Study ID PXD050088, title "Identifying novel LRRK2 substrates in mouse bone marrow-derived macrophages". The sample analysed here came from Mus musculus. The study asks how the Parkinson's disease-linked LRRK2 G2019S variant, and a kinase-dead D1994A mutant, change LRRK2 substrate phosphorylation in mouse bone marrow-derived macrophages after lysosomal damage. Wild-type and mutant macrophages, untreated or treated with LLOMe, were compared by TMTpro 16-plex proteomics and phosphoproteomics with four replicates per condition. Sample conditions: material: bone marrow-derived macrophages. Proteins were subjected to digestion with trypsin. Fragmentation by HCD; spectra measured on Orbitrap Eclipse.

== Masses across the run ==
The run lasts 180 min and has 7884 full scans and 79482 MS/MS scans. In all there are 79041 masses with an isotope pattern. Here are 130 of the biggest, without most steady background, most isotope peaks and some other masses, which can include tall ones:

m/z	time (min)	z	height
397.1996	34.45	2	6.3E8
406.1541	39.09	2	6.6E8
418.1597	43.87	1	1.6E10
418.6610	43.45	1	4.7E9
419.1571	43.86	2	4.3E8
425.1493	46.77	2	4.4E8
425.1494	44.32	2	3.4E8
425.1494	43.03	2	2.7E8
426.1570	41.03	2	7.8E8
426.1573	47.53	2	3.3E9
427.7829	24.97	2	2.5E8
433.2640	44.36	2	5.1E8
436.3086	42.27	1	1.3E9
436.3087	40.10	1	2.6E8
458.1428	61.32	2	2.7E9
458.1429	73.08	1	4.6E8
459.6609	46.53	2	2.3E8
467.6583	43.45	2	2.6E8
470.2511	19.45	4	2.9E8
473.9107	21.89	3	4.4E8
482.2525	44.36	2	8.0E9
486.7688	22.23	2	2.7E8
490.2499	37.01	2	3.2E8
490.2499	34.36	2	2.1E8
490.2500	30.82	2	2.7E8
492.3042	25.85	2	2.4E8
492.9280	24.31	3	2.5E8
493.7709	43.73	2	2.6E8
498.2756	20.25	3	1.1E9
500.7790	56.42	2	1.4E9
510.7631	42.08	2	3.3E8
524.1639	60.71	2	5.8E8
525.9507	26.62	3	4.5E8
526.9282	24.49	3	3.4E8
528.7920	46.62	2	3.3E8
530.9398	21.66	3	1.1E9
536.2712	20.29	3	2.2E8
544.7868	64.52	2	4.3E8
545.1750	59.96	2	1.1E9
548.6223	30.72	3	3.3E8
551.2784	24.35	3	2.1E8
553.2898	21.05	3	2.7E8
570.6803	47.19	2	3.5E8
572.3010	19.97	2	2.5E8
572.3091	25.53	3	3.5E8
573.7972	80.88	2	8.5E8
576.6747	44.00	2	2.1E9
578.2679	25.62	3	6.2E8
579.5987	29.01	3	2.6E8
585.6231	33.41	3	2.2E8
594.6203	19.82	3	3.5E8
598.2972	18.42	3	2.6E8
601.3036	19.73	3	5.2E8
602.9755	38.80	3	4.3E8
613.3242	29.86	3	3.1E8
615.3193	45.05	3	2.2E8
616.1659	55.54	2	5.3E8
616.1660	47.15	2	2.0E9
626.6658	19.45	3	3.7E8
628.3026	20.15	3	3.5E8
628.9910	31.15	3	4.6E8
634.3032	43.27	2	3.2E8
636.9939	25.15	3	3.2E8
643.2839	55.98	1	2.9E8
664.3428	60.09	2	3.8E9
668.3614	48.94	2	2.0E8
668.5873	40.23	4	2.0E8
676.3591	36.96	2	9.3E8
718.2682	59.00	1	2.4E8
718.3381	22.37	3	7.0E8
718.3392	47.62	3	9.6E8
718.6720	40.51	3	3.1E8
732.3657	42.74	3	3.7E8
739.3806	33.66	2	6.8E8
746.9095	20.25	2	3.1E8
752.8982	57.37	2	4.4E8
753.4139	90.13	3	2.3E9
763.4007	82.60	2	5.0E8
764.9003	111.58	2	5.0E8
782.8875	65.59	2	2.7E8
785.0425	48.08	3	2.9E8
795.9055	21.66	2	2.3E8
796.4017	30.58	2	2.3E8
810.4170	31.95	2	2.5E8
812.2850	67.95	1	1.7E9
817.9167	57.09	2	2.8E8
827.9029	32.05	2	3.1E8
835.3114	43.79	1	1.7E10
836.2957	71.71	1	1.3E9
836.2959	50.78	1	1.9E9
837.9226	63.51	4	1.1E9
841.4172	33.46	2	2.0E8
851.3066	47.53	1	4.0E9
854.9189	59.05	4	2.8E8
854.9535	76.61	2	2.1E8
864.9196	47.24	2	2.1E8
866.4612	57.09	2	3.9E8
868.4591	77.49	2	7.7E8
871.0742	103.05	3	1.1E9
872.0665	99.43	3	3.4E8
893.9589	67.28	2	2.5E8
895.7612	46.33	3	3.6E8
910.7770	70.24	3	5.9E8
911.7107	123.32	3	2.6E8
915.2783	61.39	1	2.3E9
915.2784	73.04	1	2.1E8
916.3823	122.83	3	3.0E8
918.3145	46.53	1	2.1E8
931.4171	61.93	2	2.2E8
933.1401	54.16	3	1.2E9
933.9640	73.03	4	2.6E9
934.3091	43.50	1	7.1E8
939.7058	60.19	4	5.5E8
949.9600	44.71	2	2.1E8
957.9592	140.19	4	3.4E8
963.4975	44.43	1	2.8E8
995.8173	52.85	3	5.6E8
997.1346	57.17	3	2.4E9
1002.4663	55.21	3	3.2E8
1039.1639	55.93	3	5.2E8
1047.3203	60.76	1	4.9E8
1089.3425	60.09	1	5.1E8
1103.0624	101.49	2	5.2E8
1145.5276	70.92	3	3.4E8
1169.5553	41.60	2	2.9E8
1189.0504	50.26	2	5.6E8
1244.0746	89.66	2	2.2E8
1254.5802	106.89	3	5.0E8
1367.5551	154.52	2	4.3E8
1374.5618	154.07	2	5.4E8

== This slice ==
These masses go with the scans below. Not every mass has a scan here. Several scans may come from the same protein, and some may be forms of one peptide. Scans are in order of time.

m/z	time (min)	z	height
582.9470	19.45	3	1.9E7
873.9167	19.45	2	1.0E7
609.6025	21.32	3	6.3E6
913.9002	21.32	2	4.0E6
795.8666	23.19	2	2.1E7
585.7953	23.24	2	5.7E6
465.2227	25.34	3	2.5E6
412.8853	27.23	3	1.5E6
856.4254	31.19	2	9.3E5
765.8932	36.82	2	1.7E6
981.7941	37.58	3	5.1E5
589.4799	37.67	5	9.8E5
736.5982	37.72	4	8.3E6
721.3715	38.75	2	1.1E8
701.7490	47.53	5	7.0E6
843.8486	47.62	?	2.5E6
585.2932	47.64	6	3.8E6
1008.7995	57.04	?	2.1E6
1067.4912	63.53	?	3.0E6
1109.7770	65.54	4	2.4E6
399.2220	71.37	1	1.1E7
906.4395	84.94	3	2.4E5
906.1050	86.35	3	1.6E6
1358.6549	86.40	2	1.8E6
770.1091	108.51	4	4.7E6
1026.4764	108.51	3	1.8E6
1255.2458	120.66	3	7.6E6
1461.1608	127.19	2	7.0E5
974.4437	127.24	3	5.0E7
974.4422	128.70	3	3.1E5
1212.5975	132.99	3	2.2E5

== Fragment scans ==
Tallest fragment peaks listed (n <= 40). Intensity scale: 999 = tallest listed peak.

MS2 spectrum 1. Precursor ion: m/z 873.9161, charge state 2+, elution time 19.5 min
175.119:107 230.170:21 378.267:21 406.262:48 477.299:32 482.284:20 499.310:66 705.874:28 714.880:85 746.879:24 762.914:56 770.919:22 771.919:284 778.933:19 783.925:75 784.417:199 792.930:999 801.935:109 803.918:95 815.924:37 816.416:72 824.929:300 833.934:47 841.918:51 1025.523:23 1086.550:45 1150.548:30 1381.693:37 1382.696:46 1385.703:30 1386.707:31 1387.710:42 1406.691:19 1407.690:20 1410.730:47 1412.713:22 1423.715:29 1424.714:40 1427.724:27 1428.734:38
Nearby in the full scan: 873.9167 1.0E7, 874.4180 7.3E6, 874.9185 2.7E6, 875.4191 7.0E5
First choice: [TMTpro]-TAM[Oxidation]GSNQAS[Phospho]PARR
P(correct): 0.85
Other candidates: [TMTpro]-TAM[Oxidation]GS[Phospho]NQASPARR (prob. 0.05)
Fragment ions under the best match:
| m/z | ion |
|---|---|
| 175.119 | y1 |
| 499.310 | y4 |
| 406.262 | b1 |
| 477.299 | b2 |
| 482.284 | y4-NH3 |
| 1025.523 | y10-H3PO4 |
| 1150.548 | b9-H3PO4 |
| 378.267 | a1 |
| 824.929 | parent-H3PO4^2 |
| 841.918 | parent-CH4SO^2 |

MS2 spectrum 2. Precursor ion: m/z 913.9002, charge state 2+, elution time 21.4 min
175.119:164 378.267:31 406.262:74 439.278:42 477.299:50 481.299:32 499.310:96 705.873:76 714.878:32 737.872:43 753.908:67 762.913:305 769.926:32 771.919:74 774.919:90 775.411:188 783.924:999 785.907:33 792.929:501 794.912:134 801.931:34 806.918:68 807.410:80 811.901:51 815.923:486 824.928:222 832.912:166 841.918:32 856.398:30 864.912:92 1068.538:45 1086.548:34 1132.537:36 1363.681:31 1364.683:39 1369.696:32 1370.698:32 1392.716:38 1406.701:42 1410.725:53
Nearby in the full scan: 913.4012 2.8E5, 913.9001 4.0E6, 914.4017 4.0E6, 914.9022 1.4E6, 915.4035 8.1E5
Relative to scan 1, this peptide measures about 79.97 Da heavier. Shared peaks include that scan's b1, b2, y1 and y4.
First choice: [TMTpro]-TAM[Oxidation]GS[Phospho]NQAS[Phospho]PARR
P(correct): 0.90
Other candidates: n/a
Fragment ions:
| m/z | ion |
|---|---|
| 175.119 | y1 |
| 499.310 | y4 |
| 406.262 | b1 |
| 477.299 | b2 |
| 481.299 | y4-H2O |
| 378.267 | a1 |
| 864.912 | parent-H3PO4^2 |

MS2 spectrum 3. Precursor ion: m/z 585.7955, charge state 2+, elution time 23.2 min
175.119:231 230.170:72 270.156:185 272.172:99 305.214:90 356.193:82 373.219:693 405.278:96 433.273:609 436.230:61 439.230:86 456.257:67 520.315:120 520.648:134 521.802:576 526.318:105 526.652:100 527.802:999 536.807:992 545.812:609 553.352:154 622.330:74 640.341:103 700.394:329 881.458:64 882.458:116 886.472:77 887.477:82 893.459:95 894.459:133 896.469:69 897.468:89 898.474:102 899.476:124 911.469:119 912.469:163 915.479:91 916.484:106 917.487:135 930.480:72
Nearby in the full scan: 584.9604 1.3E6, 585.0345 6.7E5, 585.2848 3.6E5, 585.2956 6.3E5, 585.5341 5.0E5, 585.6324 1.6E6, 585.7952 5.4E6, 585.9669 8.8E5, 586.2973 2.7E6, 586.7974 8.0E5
First choice: [TMTpro]-QPST[Phospho]PTR
P(correct): 0.85
Other candidates: [TMTpro]-QPS[Phospho]TPTR (prob. 0.10)
Fragment ions under the best match:
| m/z | ion |
|---|---|
| 175.119 | y1 |
| 373.219 | y3 |
| 433.273 | b1 |
| 356.193 | y3-NH3 |
| 456.257 | y4-H3PO4 |
| 640.341 | y6-H3PO4 |
| 700.394 | b4-H3PO4 |
| 405.278 | a1 |
| 536.807 | parent-H3PO4^2 |
| 305.214 | tag ion |

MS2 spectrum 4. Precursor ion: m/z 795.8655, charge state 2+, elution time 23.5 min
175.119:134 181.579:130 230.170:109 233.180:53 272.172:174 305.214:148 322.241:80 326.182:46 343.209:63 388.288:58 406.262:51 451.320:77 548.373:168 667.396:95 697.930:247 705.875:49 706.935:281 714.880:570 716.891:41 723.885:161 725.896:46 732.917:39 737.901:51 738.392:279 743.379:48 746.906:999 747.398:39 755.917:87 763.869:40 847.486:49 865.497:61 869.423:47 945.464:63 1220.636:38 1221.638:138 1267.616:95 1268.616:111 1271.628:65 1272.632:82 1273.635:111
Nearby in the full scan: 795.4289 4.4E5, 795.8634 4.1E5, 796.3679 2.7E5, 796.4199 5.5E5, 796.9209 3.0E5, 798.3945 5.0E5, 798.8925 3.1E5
Against scan 1, this peptide measures about 156.10 Da lighter. Shared peaks include that scan's b1 and y1. Shifted by that mass: scan 1's y4 to 343.209 (y3 here).
First choice: [TMTpro]-TAM[Oxidation]GS[Phospho]NQASPAR
P(correct): 0.75
Other candidates: [TMTpro]-TAM[Oxidation]GSNQAS[Phospho]PAR (prob. 0.10)
Fragment ions under the best match:
| m/z | ion |
|---|---|
| 175.119 | y1 |
| 343.209 | y3 |
| 743.379 | y7 |
| 406.262 | b1 |
| 326.182 | y3-NH3 |
| 869.423 | y9-H3PO4 |
| 763.869 | parent-CH4SO^2 |
| 305.214 | tag ion |

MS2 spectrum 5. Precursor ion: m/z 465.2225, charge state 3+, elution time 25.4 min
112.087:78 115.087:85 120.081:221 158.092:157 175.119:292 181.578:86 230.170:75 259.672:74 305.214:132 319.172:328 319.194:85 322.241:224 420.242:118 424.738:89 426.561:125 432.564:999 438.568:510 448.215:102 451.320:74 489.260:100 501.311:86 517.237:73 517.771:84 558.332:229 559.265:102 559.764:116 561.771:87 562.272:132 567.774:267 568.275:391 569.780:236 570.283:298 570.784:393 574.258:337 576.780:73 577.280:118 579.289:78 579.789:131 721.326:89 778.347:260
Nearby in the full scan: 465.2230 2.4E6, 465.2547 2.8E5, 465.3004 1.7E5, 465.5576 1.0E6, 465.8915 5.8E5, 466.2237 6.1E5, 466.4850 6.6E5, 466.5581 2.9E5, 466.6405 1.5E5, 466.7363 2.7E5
First choice: [TMTpro]-GRGFGS[Phospho]EGSR
P(correct): 0.99
Other candidates: n/a
Fragment ions:
| m/z | ion |
|---|---|
| 175.119 | y1 |
| 319.172 | y3 |
| 448.215 | y4 |
| 259.672 | b2^2 |
| 158.092 | y1-NH3 |
| 517.237 | y5-H3PO4 |
| 574.258 | y6-H3PO4 |
| 721.326 | y7-H3PO4 |
| 778.347 | y8-H3PO4 |
| 501.311 | b2-NH3 |
| 558.332 | b3-NH3 |
| 424.738 | b6-H3PO4^2 |
| 489.260 | b7-H3PO4^2 |
| 517.771 | b8-H3PO4^2 |
| 432.564 | parent-H3PO4^3 |
| 112.087 | imm(R-NH3) |
| 120.081 | imm(F) |
| 305.214 | tag ion |

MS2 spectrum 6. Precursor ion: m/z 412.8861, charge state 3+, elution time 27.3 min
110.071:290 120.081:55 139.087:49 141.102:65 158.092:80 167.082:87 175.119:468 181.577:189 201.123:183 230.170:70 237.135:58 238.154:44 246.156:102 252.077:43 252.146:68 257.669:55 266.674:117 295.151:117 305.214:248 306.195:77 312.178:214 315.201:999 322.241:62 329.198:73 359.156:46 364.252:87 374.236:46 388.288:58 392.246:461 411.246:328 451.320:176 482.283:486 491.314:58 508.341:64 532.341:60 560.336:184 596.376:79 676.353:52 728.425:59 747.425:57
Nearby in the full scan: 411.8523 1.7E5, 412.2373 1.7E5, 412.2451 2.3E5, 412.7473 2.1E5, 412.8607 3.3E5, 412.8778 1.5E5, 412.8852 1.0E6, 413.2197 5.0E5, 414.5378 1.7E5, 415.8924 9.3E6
First choice: [TMTpro]-SVS[Phospho]PAVHR
P(correct): 0.99
Other candidates: n/a
Fragment ions:
| m/z | ion |
|---|---|
| 175.119 | y1 |
| 312.178 | y2 |
| 411.246 | y3 |
| 482.283 | y4 |
| 392.246 | b1 |
| 491.314 | b2 |
| 158.092 | y1-NH3 |
| 295.151 | y2-NH3 |
| 747.425 | y7-H3PO4 |
| 560.336 | b3-H3PO4 |
| 728.425 | b5-H3PO4 |
| 364.252 | a1 |
| 237.135 | int. VH |
| 110.071 | imm(H) |
| 305.214 | tag ion |

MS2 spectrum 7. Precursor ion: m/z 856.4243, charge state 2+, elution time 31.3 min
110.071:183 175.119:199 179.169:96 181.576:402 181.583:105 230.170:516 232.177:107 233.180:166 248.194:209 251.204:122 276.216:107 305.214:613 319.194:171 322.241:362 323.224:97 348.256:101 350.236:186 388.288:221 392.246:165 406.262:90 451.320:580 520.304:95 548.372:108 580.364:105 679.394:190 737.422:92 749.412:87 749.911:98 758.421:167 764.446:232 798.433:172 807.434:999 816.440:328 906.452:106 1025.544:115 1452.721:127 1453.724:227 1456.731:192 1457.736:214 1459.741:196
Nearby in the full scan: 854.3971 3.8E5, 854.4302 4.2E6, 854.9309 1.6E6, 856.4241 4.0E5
First choice: [TMTpro]-SQS[Phospho]TSEQEK[TMTpro]
P(correct): 0.85
Other candidates: n/a
Fragment ions:
| m/z | ion |
|---|---|
| 451.320 | y1 |
| 580.364 | y2 |
| 1025.544 | y6 |
| 392.246 | b1 |
| 520.304 | b2 |
| 906.452 | b6-H3PO4 |
| 807.434 | parent-H3PO4^2 |
| 305.214 | tag ion |

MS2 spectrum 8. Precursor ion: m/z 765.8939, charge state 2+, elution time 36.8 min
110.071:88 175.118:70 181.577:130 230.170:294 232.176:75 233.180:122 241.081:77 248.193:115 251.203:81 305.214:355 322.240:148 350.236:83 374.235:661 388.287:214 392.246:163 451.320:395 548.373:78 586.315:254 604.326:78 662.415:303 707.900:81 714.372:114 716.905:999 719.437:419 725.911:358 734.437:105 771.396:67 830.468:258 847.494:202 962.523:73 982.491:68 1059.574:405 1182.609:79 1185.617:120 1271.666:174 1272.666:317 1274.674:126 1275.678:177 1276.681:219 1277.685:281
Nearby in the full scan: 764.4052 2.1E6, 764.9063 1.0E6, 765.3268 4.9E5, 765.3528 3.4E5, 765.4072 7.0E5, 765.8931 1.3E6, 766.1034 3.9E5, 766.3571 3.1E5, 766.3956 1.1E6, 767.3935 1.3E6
First choice: [TMTpro]-S[Phospho]PDQGPNK[TMTpro]
P(correct): 0.99
Other candidates: n/a
Fragment ions:
| m/z | ion |
|---|---|
| 451.320 | y1 |
| 662.415 | y3 |
| 719.437 | y4 |
| 847.494 | y5 |
| 962.523 | y6 |
| 1059.574 | y7 |
| 830.468 | y5-NH3 |
| 586.315 | b3-H3PO4 |
| 714.372 | b4-H3PO4 |
| 771.396 | b5-H3PO4 |
| 982.491 | b7-H3PO4 |
| 716.905 | parent-H3PO4^2 |
| 305.214 | tag ion |

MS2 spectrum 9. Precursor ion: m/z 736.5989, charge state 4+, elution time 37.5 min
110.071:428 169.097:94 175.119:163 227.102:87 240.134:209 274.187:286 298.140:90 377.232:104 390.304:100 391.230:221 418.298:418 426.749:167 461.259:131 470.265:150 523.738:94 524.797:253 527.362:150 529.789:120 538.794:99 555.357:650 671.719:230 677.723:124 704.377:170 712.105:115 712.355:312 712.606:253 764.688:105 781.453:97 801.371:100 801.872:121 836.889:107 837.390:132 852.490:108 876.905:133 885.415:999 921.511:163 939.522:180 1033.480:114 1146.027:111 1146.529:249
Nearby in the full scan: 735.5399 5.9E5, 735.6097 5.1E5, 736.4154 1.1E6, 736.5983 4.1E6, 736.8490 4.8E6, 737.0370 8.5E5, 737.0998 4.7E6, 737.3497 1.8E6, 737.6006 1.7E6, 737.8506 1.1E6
First choice: [TMTpro]-IHPEASHPAAIQQDS[Phospho]C[Carbamidomethyl]EEREVR
P(correct): 0.99
Other candidates: n/a
Fragment ions:
| m/z | ion |
|---|---|
| 175.119 | y1 |
| 274.187 | y2 |
| 418.298 | b1 |
| 555.357 | b2 |
| 781.453 | b4 |
| 391.230 | b4^2 |
| 852.490 | b5 |
| 426.749 | b5^2 |
| 939.522 | b6 |
| 470.265 | b6^2 |
| 538.794 | b7^2 |
| 523.738 | y8-H3PO4^2 |
| 801.371 | y13-H3PO4^2 |
| 836.889 | y14-H3PO4^2 |
| 885.415 | y15-H3PO4^2 |
| 1146.027 | y20-H3PO4^2 |
| 921.511 | b6-H2O |
| 461.259 | b6-H2O^2 |
| 529.789 | b7-H2O^2 |
| 390.304 | a1 |
| 527.362 | a2 |
| 712.105 | parent-H3PO4^4 |
| 169.097 | int. PA |
| 227.102 | int. PE |
| 240.134 | int. PAA |
| 298.140 | int. PEA |
| 110.071 | imm(H) |
| 712.355 | parent-H3PO4^4 M+1 |
| 712.606 | parent-H3PO4^4 M+2 |
| 801.872 | y13-H3PO4^2 M+1 |
| 837.390 | y14-H3PO4^2 M+1 |
| 1146.529 | y20-H3PO4^2 M+1 |

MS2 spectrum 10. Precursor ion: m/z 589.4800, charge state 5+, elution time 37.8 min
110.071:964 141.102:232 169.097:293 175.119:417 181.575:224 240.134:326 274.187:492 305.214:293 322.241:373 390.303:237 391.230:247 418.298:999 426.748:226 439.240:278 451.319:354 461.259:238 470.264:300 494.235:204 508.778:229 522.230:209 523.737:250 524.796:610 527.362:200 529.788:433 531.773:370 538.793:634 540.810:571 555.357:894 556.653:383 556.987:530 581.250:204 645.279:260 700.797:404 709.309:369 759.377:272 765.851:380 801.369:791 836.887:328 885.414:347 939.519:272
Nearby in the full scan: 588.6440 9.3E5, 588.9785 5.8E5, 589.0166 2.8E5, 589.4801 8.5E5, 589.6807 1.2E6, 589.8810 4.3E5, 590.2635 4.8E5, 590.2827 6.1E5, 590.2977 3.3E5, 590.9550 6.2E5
Same neutral mass as scan 9, in a different charge state and at about the same time. Recurring here: that scan's b2, b4^2, b5^2, b6, b6^2, b7^2, y1 and y2.
First choice: [TMTpro]-IHPEASHPAAIQQDS[Phospho]C[Carbamidomethyl]EEREVR
P(correct): 0.99
Other candidates: n/a
Fragment ions:
| m/z | ion |
|---|---|
| 175.119 | y1 |
| 274.187 | y2 |
| 418.298 | b1 |
| 555.357 | b2 |
| 391.230 | b4^2 |
| 426.748 | b5^2 |
| 939.519 | b6 |
| 470.264 | b6^2 |
| 538.793 | b7^2 |
| 439.240 | b10^3 |
| 523.737 | y8-H3PO4^2 |
| 581.250 | y9-H3PO4^2 |
| 645.279 | y10-H3PO4^2 |
| 709.309 | y11-H3PO4^2 |
| 765.851 | y12-H3PO4^2 |
| 801.369 | y13-H3PO4^2 |
| 836.887 | y14-H3PO4^2 |
| 885.414 | y15-H3PO4^2 |
| 461.259 | b6-H2O^2 |
| 529.788 | b7-H2O^2 |
| 390.303 | a1 |
| 527.362 | a2 |
| 141.102 | int. PA-CO |
| 169.097 | int. PA |
| 240.134 | int. PAA |
| 522.230 | int. PEASH |
| 110.071 | imm(H) |
| 305.214 | tag ion |

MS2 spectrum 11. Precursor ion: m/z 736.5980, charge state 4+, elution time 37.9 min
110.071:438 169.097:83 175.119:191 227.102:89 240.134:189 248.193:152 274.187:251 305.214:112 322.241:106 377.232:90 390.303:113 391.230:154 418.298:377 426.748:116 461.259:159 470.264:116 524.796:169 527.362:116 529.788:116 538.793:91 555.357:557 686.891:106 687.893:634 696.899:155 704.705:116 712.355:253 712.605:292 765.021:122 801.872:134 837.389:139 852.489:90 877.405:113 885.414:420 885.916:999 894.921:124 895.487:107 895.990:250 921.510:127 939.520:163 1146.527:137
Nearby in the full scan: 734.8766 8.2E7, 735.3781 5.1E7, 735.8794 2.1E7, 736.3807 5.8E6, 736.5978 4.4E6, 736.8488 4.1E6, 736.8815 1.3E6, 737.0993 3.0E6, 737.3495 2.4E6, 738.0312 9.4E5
The same neutral mass as scan 10, in a different charge state and at about the same time. The peaks in common include that scan's b2, b4^2, b5^2, b6, b6^2, b7^2, y1 and y2.
First choice: [TMTpro]-IHPEASHPAAIQQDS[Phospho]C[Carbamidomethyl]EEREVR
P(correct): 0.90
Other candidates: n/a
Fragment ions:
| m/z | ion |
|---|---|
| 175.119 | y1 |
| 274.187 | y2 |
| 418.298 | b1 |
| 555.357 | b2 |
| 391.230 | b4^2 |
| 852.489 | b5 |
| 426.748 | b5^2 |
| 939.520 | b6 |
| 470.264 | b6^2 |
| 538.793 | b7^2 |
| 885.414 | y15-H3PO4^2 |
| 921.510 | b6-H2O |
| 461.259 | b6-H2O^2 |
| 529.788 | b7-H2O^2 |
| 390.303 | a1 |
| 527.362 | a2 |
| 169.097 | int. PA |
| 227.102 | int. PE |
| 240.134 | int. PAA |
| 110.071 | imm(H) |
| 305.214 | tag ion |

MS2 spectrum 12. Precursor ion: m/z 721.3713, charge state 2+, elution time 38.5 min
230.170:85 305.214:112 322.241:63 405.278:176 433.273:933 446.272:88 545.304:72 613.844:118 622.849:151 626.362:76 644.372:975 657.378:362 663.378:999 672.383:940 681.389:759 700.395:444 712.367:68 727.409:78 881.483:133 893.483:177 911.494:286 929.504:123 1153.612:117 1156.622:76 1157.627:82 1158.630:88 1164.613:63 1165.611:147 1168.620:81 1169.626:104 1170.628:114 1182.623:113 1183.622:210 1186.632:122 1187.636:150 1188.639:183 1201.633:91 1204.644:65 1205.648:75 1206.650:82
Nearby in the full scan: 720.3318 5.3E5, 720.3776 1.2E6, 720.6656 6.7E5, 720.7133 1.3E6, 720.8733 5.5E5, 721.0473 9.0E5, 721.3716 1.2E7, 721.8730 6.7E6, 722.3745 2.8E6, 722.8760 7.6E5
Compared with scan 3, the neutral mass is about 271.15 Da heavier. Recurring here: scan 3's b1. Moved by the same mass: scan 3's y1 to 446.272 (y4 here), y3 to 644.372 (y6 here).
First choice: [TMTpro]-QPST[Phospho]PTRTAV
P(correct): 0.85
Other candidates: [TMTpro]-QPS[Phospho]TPTRTAV (prob. 0.15)
Fragment ions under the best match:
| m/z | ion |
|---|---|
| 446.272 | y4 |
| 644.372 | y6 |
| 433.273 | b1 |
| 626.362 | y6-H2O |
| 727.409 | y7-H3PO4 |
| 911.494 | y9-H3PO4 |
| 700.395 | b4-H3PO4 |
| 613.844 | b9-H3PO4^2 |
| 405.278 | a1 |
| 672.383 | parent-H3PO4^2 |
| 712.367 | parent-H2O^2 |
| 305.214 | tag ion |

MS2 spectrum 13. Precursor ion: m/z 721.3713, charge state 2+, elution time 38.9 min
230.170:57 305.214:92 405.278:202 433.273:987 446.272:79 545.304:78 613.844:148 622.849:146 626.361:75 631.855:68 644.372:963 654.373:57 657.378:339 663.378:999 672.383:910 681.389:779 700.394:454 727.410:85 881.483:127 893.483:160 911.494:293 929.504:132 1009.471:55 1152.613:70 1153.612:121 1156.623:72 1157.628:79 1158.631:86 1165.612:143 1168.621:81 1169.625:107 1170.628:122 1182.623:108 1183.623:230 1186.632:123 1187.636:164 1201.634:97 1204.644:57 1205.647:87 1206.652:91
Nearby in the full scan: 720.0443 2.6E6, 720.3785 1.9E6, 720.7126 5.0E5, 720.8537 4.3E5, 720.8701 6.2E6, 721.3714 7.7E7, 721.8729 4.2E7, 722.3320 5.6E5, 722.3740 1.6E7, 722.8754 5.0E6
The same precursor as scan 12 and at about the same time. Shared peaks include scan 12's b1, y4 and y6.
First choice: [TMTpro]-QPST[Phospho]PTRTAV
P(correct): 0.90
Other candidates: [TMTpro]-QPS[Phospho]TPTRTAV (prob. 0.10)
Fragment ions under the best match:
| m/z | ion |
|---|---|
| 446.272 | y4 |
| 644.372 | y6 |
| 1009.471 | y9 |
| 433.273 | b1 |
| 626.361 | y6-H2O |
| 727.410 | y7-H3PO4 |
| 911.494 | y9-H3PO4 |
| 700.394 | b4-H3PO4 |
| 613.844 | b9-H3PO4^2 |
| 405.278 | a1 |
| 672.383 | parent-H3PO4^2 |
| 305.214 | tag ion |

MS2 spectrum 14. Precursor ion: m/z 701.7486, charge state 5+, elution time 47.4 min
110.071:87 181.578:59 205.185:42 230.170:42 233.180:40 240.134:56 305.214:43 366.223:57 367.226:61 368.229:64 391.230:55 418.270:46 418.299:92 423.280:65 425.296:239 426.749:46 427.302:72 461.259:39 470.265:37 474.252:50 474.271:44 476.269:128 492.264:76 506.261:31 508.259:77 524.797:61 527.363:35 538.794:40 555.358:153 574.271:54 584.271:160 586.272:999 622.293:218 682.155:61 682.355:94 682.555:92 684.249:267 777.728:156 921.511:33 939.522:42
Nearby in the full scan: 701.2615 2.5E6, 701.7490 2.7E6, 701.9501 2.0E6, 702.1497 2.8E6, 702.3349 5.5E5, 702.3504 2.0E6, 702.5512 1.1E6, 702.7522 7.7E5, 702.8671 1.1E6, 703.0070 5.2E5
Compared with scan 9, the neutral mass is about 561.34 Da heavier. Recurring here: that scan's b1, b2, b4^2, b5^2, b6, b6^2 and b7^2.
First choice: [TMTpro]-IHPEASHPAAIQQDS[Phospho]C[Carbamidomethyl]EEREVREK[TMTpro]
P(correct): 0.90
Other candidates: n/a
Fragment ions:
| m/z | ion |
|---|---|
| 418.270 | y4^2 |
| 418.299 | b1 |
| 555.358 | b2 |
| 391.230 | b4^2 |
| 426.749 | b5^2 |
| 939.522 | b6 |
| 470.265 | b6^2 |
| 538.794 | b7^2 |
| 921.511 | b6-H2O |
| 461.259 | b6-H2O^2 |
| 527.363 | a2 |
| 682.155 | parent-H3PO4^5 |
| 110.071 | imm(H) |
| 305.214 | tag ion |
| 682.355 | parent-H3PO4^5 M+1 |
| 682.555 | parent-H3PO4^5 M+2 |

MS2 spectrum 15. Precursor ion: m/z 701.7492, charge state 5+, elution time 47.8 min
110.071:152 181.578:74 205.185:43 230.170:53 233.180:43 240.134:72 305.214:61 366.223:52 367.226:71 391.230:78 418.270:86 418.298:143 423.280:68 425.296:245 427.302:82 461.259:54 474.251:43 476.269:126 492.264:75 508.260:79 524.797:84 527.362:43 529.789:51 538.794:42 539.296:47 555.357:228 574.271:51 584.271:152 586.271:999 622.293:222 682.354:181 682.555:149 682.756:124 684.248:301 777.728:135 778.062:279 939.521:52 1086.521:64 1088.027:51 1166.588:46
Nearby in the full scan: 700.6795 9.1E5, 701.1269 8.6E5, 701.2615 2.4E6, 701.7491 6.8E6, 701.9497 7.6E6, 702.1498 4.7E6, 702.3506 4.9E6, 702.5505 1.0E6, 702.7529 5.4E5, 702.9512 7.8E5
The same precursor as scan 14 and at about the same time. Shared peaks include that scan's b1, b2, b4^2, b6, b7^2 and y4^2.
First choice: [TMTpro]-IHPEASHPAAIQQDS[Phospho]C[Carbamidomethyl]EEREVREK[TMTpro]
P(correct): 0.60
Other candidates: [TMTpro]-IHPEAS[Phospho]HPAAIQQDSC[Carbamidomethyl]EEREVREK[TMTpro] (prob. 0.25)
Fragment ions under the best match:
| m/z | ion |
|---|---|
| 418.270 | y4^2 |
| 418.298 | b1 |
| 555.357 | b2 |
| 391.230 | b4^2 |
| 939.521 | b6 |
| 538.794 | b7^2 |
| 461.259 | b6-H2O^2 |
| 529.789 | b7-H2O^2 |
| 527.362 | a2 |
| 110.071 | imm(H) |
| 305.214 | tag ion |
| 539.296 | b7^2 M+1 |

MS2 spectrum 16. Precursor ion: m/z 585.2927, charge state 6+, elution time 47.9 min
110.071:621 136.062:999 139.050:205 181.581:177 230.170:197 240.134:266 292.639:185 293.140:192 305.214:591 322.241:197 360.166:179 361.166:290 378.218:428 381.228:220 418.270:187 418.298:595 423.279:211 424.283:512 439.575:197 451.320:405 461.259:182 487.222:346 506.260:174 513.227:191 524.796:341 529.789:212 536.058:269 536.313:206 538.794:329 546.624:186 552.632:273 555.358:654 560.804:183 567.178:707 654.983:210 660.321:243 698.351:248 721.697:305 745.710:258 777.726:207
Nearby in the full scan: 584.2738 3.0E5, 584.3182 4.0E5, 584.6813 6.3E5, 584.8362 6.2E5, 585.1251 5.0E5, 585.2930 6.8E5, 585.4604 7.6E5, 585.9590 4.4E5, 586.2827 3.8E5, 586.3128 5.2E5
First choice: [TMTpro]-IHPEAS[Phospho]HPAAIQQDSC[Carbamidomethyl]EEREVREK[TMTpro] with an M+2 precursor
P(correct): 0.75
Other candidates: [TMTpro]-IHPEASHPAAIQQDS[Phospho]C[Carbamidomethyl]EEREVREK[TMTpro] with an M+2 precursor (prob. 0.05)
Fragment ions under the best match:
| m/z | ion |
|---|---|
| 451.320 | y1 |
| 418.270 | y4^2 |
| 418.298 | b1 |
| 555.358 | b2 |
| 461.259 | b6-H3PO4^2 |
| 529.789 | b7-H3PO4^2 |
| 240.134 | int. PAA |
| 110.071 | imm(H) |
| 305.214 | tag ion |

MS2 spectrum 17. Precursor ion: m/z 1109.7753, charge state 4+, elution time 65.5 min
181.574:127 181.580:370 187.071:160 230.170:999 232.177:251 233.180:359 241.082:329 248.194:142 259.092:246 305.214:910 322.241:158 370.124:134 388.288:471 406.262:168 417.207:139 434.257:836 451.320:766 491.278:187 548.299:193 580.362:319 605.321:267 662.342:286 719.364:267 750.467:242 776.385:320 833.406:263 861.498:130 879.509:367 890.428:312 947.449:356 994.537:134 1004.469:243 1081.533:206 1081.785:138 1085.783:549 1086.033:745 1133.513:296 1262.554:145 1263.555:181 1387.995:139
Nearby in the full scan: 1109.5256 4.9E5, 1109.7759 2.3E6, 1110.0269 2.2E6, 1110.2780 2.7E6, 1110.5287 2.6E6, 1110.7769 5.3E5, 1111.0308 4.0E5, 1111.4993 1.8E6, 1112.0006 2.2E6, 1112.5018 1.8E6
First choice: [TMTpro]-EGGGGGGGGGGEEEEEEEAS[Phospho]SEK[TMTpro]K[TMTpro]SEDEGLEK[TMTpro]
P(correct): 0.35
Other candidates: [TMTpro]-EGGGGGGGGGGEEEEEEEASS[Phospho]EK[TMTpro]K[TMTpro]SEDEGLEK[TMTpro] (prob. 0.30); [TMTpro]-EGGGGGGGGGGEEEEEEEASSEK[TMTpro]K[TMTpro]S[Phospho]EDEGLEK[TMTpro] (prob. 0.30)
Fragment ions under the best match:
| m/z | ion |
|---|---|
| 451.320 | y1 |
| 580.362 | y2 |
| 750.467 | y4 |
| 879.509 | y5 |
| 994.537 | y6 |
| 434.257 | b1 |
| 491.278 | b2 |
| 548.299 | b3 |
| 605.321 | b4 |
| 662.342 | b5 |
| 719.364 | b6 |
| 776.385 | b7 |
| 833.406 | b8 |
| 890.428 | b9 |
| 947.449 | b10 |
| 1004.469 | b11 |
| 1133.513 | b12 |
| 1262.554 | b13 |
| 861.498 | y5-H2O |
| 406.262 | a1 |
| 187.071 | int. GE |
| 241.082 | int. EE-H2O |
| 259.092 | int. EE |
| 305.214 | tag ion |
| 1263.555 | b13 M+1 |

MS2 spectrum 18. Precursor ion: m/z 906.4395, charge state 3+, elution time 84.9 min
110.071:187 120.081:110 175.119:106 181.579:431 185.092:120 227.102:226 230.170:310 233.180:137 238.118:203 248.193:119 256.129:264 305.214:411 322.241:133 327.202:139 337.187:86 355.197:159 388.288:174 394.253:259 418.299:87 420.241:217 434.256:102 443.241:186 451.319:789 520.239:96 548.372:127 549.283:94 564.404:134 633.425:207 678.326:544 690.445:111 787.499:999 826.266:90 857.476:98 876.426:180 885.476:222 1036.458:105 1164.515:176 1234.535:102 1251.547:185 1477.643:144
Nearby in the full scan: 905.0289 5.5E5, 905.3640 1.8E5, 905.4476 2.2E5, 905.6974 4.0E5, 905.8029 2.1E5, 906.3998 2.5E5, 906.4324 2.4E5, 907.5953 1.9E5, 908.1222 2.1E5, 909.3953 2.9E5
First choice: [TMTpro]-DEEPTC[Carbamidomethyl]QSPEPSAVPGS[Phospho]LK[TMTpro] with an M+1 precursor
P(correct): 0.99
Other candidates: n/a
Fragment ions:
| m/z | ion |
|---|---|
| 451.319 | y1 |
| 564.404 | y2 |
| 885.476 | y5 |
| 443.241 | y5^2 |
| 420.241 | b1 |
| 549.283 | b2 |
| 678.326 | b3 |
| 876.426 | b5 |
| 1036.458 | b6 |
| 1164.515 | b7 |
| 1251.547 | b8 |
| 1477.643 | b10 |
| 633.425 | y3-H3PO4 |
| 690.445 | y4-H3PO4 |
| 787.499 | y5-H3PO4 |
| 394.253 | y5-H3PO4^2 |
| 185.092 | int. SP |
| 227.102 | int. EP |
| 238.118 | int. PSA-H2O |
| 256.129 | int. PSA |
| 355.197 | int. PSAV |
| 305.214 | tag ion |

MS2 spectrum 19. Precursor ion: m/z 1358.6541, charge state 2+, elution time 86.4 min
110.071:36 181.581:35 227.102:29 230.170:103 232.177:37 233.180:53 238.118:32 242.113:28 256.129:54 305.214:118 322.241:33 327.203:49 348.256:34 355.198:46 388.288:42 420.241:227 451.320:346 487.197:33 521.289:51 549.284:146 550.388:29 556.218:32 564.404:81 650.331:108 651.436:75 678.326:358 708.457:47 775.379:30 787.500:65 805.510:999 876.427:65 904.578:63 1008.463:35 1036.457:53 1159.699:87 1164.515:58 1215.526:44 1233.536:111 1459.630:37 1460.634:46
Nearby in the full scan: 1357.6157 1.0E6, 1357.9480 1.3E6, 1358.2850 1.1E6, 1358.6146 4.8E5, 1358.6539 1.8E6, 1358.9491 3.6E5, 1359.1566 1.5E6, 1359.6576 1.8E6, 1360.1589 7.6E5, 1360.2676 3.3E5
First choice: [TMTpro]-DEEPTC[Carbamidomethyl]QS[Phospho]PEPSAVPGSLK[TMTpro]
P(correct): 0.99
Other candidates: n/a
Fragment ions:
| m/z | ion |
|---|---|
| 451.320 | y1 |
| 564.404 | y2 |
| 651.436 | y3 |
| 708.457 | y4 |
| 805.510 | y5 |
| 904.578 | y6 |
| 1159.699 | y9 |
| 420.241 | b1 |
| 549.284 | b2 |
| 678.326 | b3 |
| 775.379 | b4 |
| 876.427 | b5 |
| 1036.457 | b6 |
| 1164.515 | b7 |
| 787.500 | y5-H2O |
| 1233.536 | b8-H3PO4 |
| 1459.630 | b10-H3PO4 |
| 521.289 | a2 |
| 650.331 | a3 |
| 1008.463 | a6 |
| 227.102 | int. EP |
| 238.118 | int. PSA-H2O |
| 242.113 | int. PGS |
| 256.129 | int. PSA |
| 355.198 | int. PSAV |
| 487.197 | int. PTC[Carbamidomethyl]Q |
| 305.214 | tag ion |
| 1460.634 | b10-H3PO4 M+1 |

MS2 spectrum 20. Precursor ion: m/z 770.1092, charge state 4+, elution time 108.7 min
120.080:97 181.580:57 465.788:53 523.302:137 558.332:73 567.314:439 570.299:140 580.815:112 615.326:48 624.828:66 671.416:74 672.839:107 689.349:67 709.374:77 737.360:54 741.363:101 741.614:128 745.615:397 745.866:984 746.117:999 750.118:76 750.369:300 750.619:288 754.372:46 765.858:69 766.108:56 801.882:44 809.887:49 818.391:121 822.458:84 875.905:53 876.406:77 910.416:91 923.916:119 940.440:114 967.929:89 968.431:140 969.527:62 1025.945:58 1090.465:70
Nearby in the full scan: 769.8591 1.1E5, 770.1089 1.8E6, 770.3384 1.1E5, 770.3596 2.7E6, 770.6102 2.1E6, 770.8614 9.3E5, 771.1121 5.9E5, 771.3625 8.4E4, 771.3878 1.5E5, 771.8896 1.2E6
First choice: [TMTpro]-RNLLEDDS[Phospho]DEEEDFFLRGPSGPR
P(correct): 0.99
Other candidates: n/a
Fragment ions:
| m/z | ion |
|---|---|
| 570.299 | y6 |
| 567.314 | y10^2 |
| 624.828 | y11^2 |
| 689.349 | y12^2 |
| 818.391 | y14^2 |
| 875.905 | y15^2 |
| 465.788 | b5^2 |
| 523.302 | b6^2 |
| 580.815 | b7^2 |
| 968.431 | b22^3 |
| 709.374 | y7-NH3 |
| 822.458 | y8-NH3 |
| 969.527 | y9-NH3 |
| 910.416 | y16-H3PO4^2 |
| 967.929 | y17-H3PO4^2 |
| 558.332 | b2-NH3 |
| 671.416 | b3-NH3 |
| 615.326 | b8-H3PO4^2 |
| 672.839 | b9-H3PO4^2 |
| 737.360 | b10-H3PO4^2 |
| 801.882 | b11-H3PO4^2 |
| 923.916 | b13-H3PO4^2 |
| 745.615 | parent-H3PO4^4 |
| 765.858 | parent-NH3^4 |
| 120.080 | imm(F) |
| 745.866 | parent-H3PO4^4 M+1 |
| 746.117 | parent-H3PO4^4 M+2 |
| 766.108 | parent-NH3^4 M+1 |
| 876.406 | y15^2 M+1 |

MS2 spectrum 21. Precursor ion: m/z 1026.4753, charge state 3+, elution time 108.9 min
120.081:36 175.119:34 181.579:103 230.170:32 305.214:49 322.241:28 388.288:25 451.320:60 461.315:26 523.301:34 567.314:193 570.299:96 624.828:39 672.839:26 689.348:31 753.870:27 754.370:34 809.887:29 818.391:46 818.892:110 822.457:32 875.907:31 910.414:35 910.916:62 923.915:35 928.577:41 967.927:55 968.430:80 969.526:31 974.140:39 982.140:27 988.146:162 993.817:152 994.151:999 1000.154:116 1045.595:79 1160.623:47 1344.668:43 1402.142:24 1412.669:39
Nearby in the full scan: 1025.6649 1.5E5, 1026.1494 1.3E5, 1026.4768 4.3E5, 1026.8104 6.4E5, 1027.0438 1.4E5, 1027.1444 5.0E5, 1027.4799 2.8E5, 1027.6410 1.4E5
The same neutral mass as scan 20, in a different charge state and at about the same time. The peaks in common include that scan's b6^2, y6, y10^2, y11^2, y12^2, y14^2 and y15^2.
First choice: [TMTpro]-RNLLEDDS[Phospho]DEEEDFFLRGPSGPR
P(correct): 0.99
Other candidates: n/a
Fragment ions:
| m/z | ion |
|---|---|
| 175.119 | y1 |
| 570.299 | y6 |
| 567.314 | y10^2 |
| 624.828 | y11^2 |
| 689.348 | y12^2 |
| 753.870 | y13^2 |
| 818.391 | y14^2 |
| 875.907 | y15^2 |
| 461.315 | b1 |
| 1045.595 | b6 |
| 523.301 | b6^2 |
| 1160.623 | b7 |
| 822.457 | y8-NH3 |
| 969.526 | y9-NH3 |
| 910.414 | y16-H3PO4^2 |
| 967.927 | y17-H3PO4^2 |
| 1344.668 | b9-H3PO4 |
| 672.839 | b9-H3PO4^2 |
| 923.915 | b13-H3PO4^2 |
| 993.817 | parent-H3PO4^3 |
| 120.081 | imm(F) |
| 305.214 | tag ion |
| 754.370 | y13^2 M+1 |
| 910.916 | y16-H3PO4^2 M+1 |
| 968.430 | y17-H3PO4^2 M+1 |

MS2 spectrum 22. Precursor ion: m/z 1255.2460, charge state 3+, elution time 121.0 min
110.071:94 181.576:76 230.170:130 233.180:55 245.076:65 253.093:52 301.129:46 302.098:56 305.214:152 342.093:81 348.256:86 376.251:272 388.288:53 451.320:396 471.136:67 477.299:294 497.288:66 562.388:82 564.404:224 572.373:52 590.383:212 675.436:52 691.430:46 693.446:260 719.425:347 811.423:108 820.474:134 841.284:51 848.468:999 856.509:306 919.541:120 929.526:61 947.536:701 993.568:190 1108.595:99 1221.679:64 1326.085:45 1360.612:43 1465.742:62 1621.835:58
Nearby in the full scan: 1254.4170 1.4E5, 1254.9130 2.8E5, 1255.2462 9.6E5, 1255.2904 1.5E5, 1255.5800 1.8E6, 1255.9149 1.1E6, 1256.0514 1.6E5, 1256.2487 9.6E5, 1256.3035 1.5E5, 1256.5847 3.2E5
First choice: [TMTpro]-ATIEEVPS[Phospho]EDEGEDAADGVEDLDHYELK[TMTpro]
P(correct): 0.99
Other candidates: n/a
Fragment ions:
| m/z | ion |
|---|---|
| 451.320 | y1 |
| 564.404 | y2 |
| 693.446 | y3 |
| 856.509 | y4 |
| 993.568 | y5 |
| 497.288 | y5^2 |
| 1108.595 | y6 |
| 1221.679 | y7 |
| 1465.742 | y9 |
| 1621.835 | y11 |
| 811.423 | y11^2 |
| 376.251 | b1 |
| 477.299 | b2 |
| 590.383 | b3 |
| 719.425 | b4 |
| 848.468 | b5 |
| 947.536 | b6 |
| 675.436 | y3-H2O |
| 572.373 | b3-H2O |
| 929.526 | b6-H2O |
| 348.256 | a1 |
| 562.388 | a3 |
| 691.430 | a4 |
| 820.474 | a5 |
| 919.541 | a6 |
| 245.076 | int. ED |
| 253.093 | int. DH |
| 301.129 | int. HY |
| 302.098 | int. DEG |
| 110.071 | imm(H) |
| 305.214 | tag ion |

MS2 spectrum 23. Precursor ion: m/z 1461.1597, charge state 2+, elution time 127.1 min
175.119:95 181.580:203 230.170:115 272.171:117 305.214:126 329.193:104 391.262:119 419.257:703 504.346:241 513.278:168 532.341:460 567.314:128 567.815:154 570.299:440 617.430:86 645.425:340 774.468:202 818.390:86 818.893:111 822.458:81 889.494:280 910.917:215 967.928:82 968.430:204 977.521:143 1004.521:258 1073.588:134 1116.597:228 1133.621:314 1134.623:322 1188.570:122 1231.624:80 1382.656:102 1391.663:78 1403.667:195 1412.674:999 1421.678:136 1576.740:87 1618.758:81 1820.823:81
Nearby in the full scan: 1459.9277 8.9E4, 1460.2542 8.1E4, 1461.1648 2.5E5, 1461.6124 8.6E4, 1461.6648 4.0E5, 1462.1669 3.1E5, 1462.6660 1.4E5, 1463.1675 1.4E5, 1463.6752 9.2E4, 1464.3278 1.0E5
Compared with scan 21, the neutral mass is about 156.10 Da lighter. Shared peaks include that scan's y1, y6 and y14^2. Moved by the same mass: scan 21's b6 to 889.494 (b5 here), b7 to 1004.521 (b6 here).
First choice: [TMTpro]-NLLEDDS[Phospho]DEEEDFFLRGPSGPR
P(correct): 0.99
Other candidates: n/a
Fragment ions:
| m/z | ion |
|---|---|
| 175.119 | y1 |
| 272.171 | y2 |
| 329.193 | y3 |
| 513.278 | y5 |
| 570.299 | y6 |
| 1133.621 | y10 |
| 818.390 | y14^2 |
| 419.257 | b1 |
| 532.341 | b2 |
| 645.425 | b3 |
| 774.468 | b4 |
| 889.494 | b5 |
| 1004.521 | b6 |
| 822.458 | y8-NH3 |
| 1116.597 | y10-NH3 |
| 1231.624 | y11-NH3 |
| 1618.758 | y14-NH3 |
| 967.928 | y17-H3PO4^2 |
| 1188.570 | b8-H3PO4 |
| 391.262 | a1 |
| 504.346 | a2 |
| 617.430 | a3 |
| 305.214 | tag ion |
| 818.893 | y14^2 M+1 |
| 1134.623 | y10 M+1 |

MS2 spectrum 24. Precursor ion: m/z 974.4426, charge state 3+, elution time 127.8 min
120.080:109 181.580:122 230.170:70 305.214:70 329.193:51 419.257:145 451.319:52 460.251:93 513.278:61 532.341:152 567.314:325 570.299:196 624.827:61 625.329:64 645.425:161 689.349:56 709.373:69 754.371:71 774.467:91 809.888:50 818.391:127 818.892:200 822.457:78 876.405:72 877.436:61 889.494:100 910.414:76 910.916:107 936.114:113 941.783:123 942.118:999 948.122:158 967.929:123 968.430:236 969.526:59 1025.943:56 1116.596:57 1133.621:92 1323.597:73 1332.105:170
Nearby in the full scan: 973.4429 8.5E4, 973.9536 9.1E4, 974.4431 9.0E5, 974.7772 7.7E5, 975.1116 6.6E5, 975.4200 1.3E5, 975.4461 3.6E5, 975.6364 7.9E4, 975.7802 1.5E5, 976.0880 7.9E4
The same neutral mass as scan 23, in a different charge state. Shared peaks include scan 23's b3, b4, b5, y3, y5, y6, y10 and y14^2.
First choice: [TMTpro]-NLLEDDS[Phospho]DEEEDFFLRGPSGPR
P(correct): 0.99
Other candidates: n/a
Fragment ions:
| m/z | ion |
|---|---|
| 329.193 | y3 |
| 513.278 | y5 |
| 570.299 | y6 |
| 1133.621 | y10 |
| 567.314 | y10^2 |
| 624.827 | y11^2 |
| 689.349 | y12^2 |
| 818.391 | y14^2 |
| 419.257 | b1 |
| 532.341 | b2 |
| 645.425 | b3 |
| 774.467 | b4 |
| 889.494 | b5 |
| 709.373 | y7-NH3 |
| 822.457 | y8-NH3 |
| 969.526 | y9-NH3 |
| 1116.596 | y10-NH3 |
| 910.414 | y16-H3PO4^2 |
| 967.929 | y17-H3PO4^2 |
| 941.783 | parent-H3PO4^3 |
| 120.080 | imm(F) |
| 305.214 | tag ion |
| 625.329 | y11^2 M+1 |
| 818.892 | y14^2 M+1 |
| 910.916 | y16-H3PO4^2 M+1 |
| 968.430 | y17-H3PO4^2 M+1 |

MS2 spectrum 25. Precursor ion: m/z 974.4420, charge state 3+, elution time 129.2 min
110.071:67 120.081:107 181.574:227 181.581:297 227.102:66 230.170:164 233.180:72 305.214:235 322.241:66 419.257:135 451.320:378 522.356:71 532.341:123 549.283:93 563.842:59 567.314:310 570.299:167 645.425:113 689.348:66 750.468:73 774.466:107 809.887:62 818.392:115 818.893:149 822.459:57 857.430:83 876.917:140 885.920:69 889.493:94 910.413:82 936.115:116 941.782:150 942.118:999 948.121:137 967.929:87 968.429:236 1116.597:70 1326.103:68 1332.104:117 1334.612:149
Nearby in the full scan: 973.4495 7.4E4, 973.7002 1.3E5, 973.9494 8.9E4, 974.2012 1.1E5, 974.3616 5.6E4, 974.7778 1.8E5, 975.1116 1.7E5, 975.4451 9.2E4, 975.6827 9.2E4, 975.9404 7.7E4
The same neutral mass as scan 23, at another charge, but 2 min later. Recurring here: scan 23's b1, b2, b3, b4, b5, y6 and y14^2.
First choice: [TMTpro]-NLLEDDS[Phospho]DEEEDFFLRGPSGPR
P(correct): 0.90
Other candidates: n/a
Fragment ions:
| m/z | ion |
|---|---|
| 570.299 | y6 |
| 567.314 | y10^2 |
| 689.348 | y12^2 |
| 818.392 | y14^2 |
| 419.257 | b1 |
| 532.341 | b2 |
| 645.425 | b3 |
| 774.466 | b4 |
| 889.493 | b5 |
| 822.459 | y8-NH3 |
| 1116.597 | y10-NH3 |
| 910.413 | y16-H3PO4^2 |
| 967.929 | y17-H3PO4^2 |
| 941.782 | parent-H3PO4^3 |
| 120.081 | imm(F) |
| 305.214 | tag ion |
| 818.893 | y14^2 M+1 |

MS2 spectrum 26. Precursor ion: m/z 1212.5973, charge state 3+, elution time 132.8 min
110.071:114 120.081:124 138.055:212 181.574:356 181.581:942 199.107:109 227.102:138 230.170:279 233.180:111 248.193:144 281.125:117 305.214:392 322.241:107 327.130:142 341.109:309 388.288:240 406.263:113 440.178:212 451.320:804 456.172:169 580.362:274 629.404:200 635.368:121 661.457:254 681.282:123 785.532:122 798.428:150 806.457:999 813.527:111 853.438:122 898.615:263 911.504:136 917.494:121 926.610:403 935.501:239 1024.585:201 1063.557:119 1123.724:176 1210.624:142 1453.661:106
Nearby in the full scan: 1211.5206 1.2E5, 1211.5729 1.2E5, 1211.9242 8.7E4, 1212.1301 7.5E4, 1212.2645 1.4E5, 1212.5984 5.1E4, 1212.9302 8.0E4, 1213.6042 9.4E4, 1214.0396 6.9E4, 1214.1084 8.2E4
First choice: [TMTpro]-RVS[Phospho]AILPGAPDNELPS[Phospho]NEVFQEPEEK[TMTpro] with an M+2 precursor
P(correct): 0.85
Other candidates: n/a
Fragment ions:
| m/z | ion |
|---|---|
| 451.320 | y1 |
| 580.362 | y2 |
| 806.457 | y4 |
| 935.501 | y5 |
| 1063.557 | y6 |
| 1210.624 | y7 |
| 911.504 | b5 |
| 1024.585 | b6 |
| 917.494 | y5-H2O |
| 629.404 | b3-H3PO4 |
| 813.527 | b5-H3PO4 |
| 926.610 | b6-H3PO4 |
| 199.107 | int. EP-CO |
| 227.102 | int. EP |
| 327.130 | int. PDN |
| 456.172 | int. PDNE |
| 120.081 | imm(F) |
| 305.214 | tag ion |

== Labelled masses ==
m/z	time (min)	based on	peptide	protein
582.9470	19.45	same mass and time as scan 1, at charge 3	[TMTpro]-TAM[Oxidation]GSNQAS[Phospho]PARR (site uncertain)	Niban1
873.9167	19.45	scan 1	[TMTpro]-TAM[Oxidation]GSNQAS[Phospho]PARR (site uncertain)	Niban1
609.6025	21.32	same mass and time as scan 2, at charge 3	[TMTpro]-TAM[Oxidation]GS[Phospho]NQAS[Phospho]PARR	Niban1
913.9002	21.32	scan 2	[TMTpro]-TAM[Oxidation]GS[Phospho]NQAS[Phospho]PARR	Niban1
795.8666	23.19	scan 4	[TMTpro]-TAM[Oxidation]GS[Phospho]NQASPAR (site uncertain)	Niban1
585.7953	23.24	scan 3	[TMTpro]-QPST[Phospho]PTR (site uncertain)	Map2k2
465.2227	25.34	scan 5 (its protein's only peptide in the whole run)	[TMTpro]-GRGFGS[Phospho]EGSR	Rbm8a (rests on one peptide)
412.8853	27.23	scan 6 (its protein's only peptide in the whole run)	[TMTpro]-SVS[Phospho]PAVHR	Rfx7 (rests on one peptide)
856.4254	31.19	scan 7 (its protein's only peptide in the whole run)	[TMTpro]-SQS[Phospho]TSEQEK[TMTpro]	Bcr (rests on one peptide)
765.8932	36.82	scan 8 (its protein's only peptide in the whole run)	[TMTpro]-S[Phospho]PDQGPNK[TMTpro]	Nr2c1 (rests on one peptide)
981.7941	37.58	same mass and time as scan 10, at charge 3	[TMTpro]-IHPEASHPAAIQQDS[Phospho]C[Carbamidomethyl]EEREVR	Niban1
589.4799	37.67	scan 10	[TMTpro]-IHPEASHPAAIQQDS[Phospho]C[Carbamidomethyl]EEREVR	Niban1
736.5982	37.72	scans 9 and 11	[TMTpro]-IHPEASHPAAIQQDS[Phospho]C[Carbamidomethyl]EEREVR	Niban1
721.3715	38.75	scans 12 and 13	[TMTpro]-QPST[Phospho]PTRTAV (site uncertain)	Map2k2
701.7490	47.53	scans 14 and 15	[TMTpro]-IHPEASHPAAIQQDS[Phospho]C[Carbamidomethyl]EEREVREK[TMTpro]	Niban1
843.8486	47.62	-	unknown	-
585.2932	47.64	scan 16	[TMTpro]-IHPEAS[Phospho]HPAAIQQDSC[Carbamidomethyl]EEREVREK[TMTpro] with an M+2 precursor (uncertain)	Niban1, if the peptide is right
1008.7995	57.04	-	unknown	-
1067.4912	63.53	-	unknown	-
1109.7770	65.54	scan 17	[TMTpro]-EGGGGGGGGGGEEEEEEEAS[Phospho]SEK[TMTpro]K[TMTpro]SEDEGLEK[TMTpro] (site uncertain)	Expressed sequence AA414768 (A0ABJ3HP67)
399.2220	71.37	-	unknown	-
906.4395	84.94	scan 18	[TMTpro]-DEEPTC[Carbamidomethyl]QSPEPSAVPGS[Phospho]LK[TMTpro] with an M+1 precursor	Niban1
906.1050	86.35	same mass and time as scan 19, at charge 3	[TMTpro]-DEEPTC[Carbamidomethyl]QS[Phospho]PEPSAVPGSLK[TMTpro]	Niban1
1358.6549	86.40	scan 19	[TMTpro]-DEEPTC[Carbamidomethyl]QS[Phospho]PEPSAVPGSLK[TMTpro]	Niban1
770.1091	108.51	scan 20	[TMTpro]-RNLLEDDS[Phospho]DEEEDFFLRGPSGPR	Vamp4
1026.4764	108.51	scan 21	[TMTpro]-RNLLEDDS[Phospho]DEEEDFFLRGPSGPR	Vamp4
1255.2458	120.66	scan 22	[TMTpro]-ATIEEVPS[Phospho]EDEGEDAADGVEDLDHYELK[TMTpro]	Expressed sequence AA414768 (A0ABJ3HP67)
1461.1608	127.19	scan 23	[TMTpro]-NLLEDDS[Phospho]DEEEDFFLRGPSGPR	Vamp4
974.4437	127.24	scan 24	[TMTpro]-NLLEDDS[Phospho]DEEEDFFLRGPSGPR	Vamp4
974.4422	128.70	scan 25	[TMTpro]-NLLEDDS[Phospho]DEEEDFFLRGPSGPR	Vamp4
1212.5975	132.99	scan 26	[TMTpro]-RVS[Phospho]AILPGAPDNELPS[Phospho]NEVFQEPEEK[TMTpro] with an M+2 precursor	Niban1

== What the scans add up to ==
- Scans 1, 2, 4, 9, 10, 11, 14, 15, 18, 19 and 26: 6 peptides of Protein Niban 1 (Niban1, Q3UW53). These scans cover residues 587-624, 683-701 and 741-764 of its 926 residues. Scan 16 may belong here too.
- Scans 3, 12 and 13: 2 peptides of Dual specificity mitogen-activated protein kinase kinase 2 (Map2k2, Q63932). These scans cover residues 392-401 of its 401 residues.
- Scans 17 and 22: 2 peptides of Expressed sequence AA414768 (AA414768, A0ABJ3HP67). These scans cover residues 130-189 of its 387 residues.
- Scans 20, 21, 23, 24 and 25: 2 peptides of Vesicle-associated membrane protein 4 (Vamp4, O70480). These scans cover residues 23-45 of its 141 residues.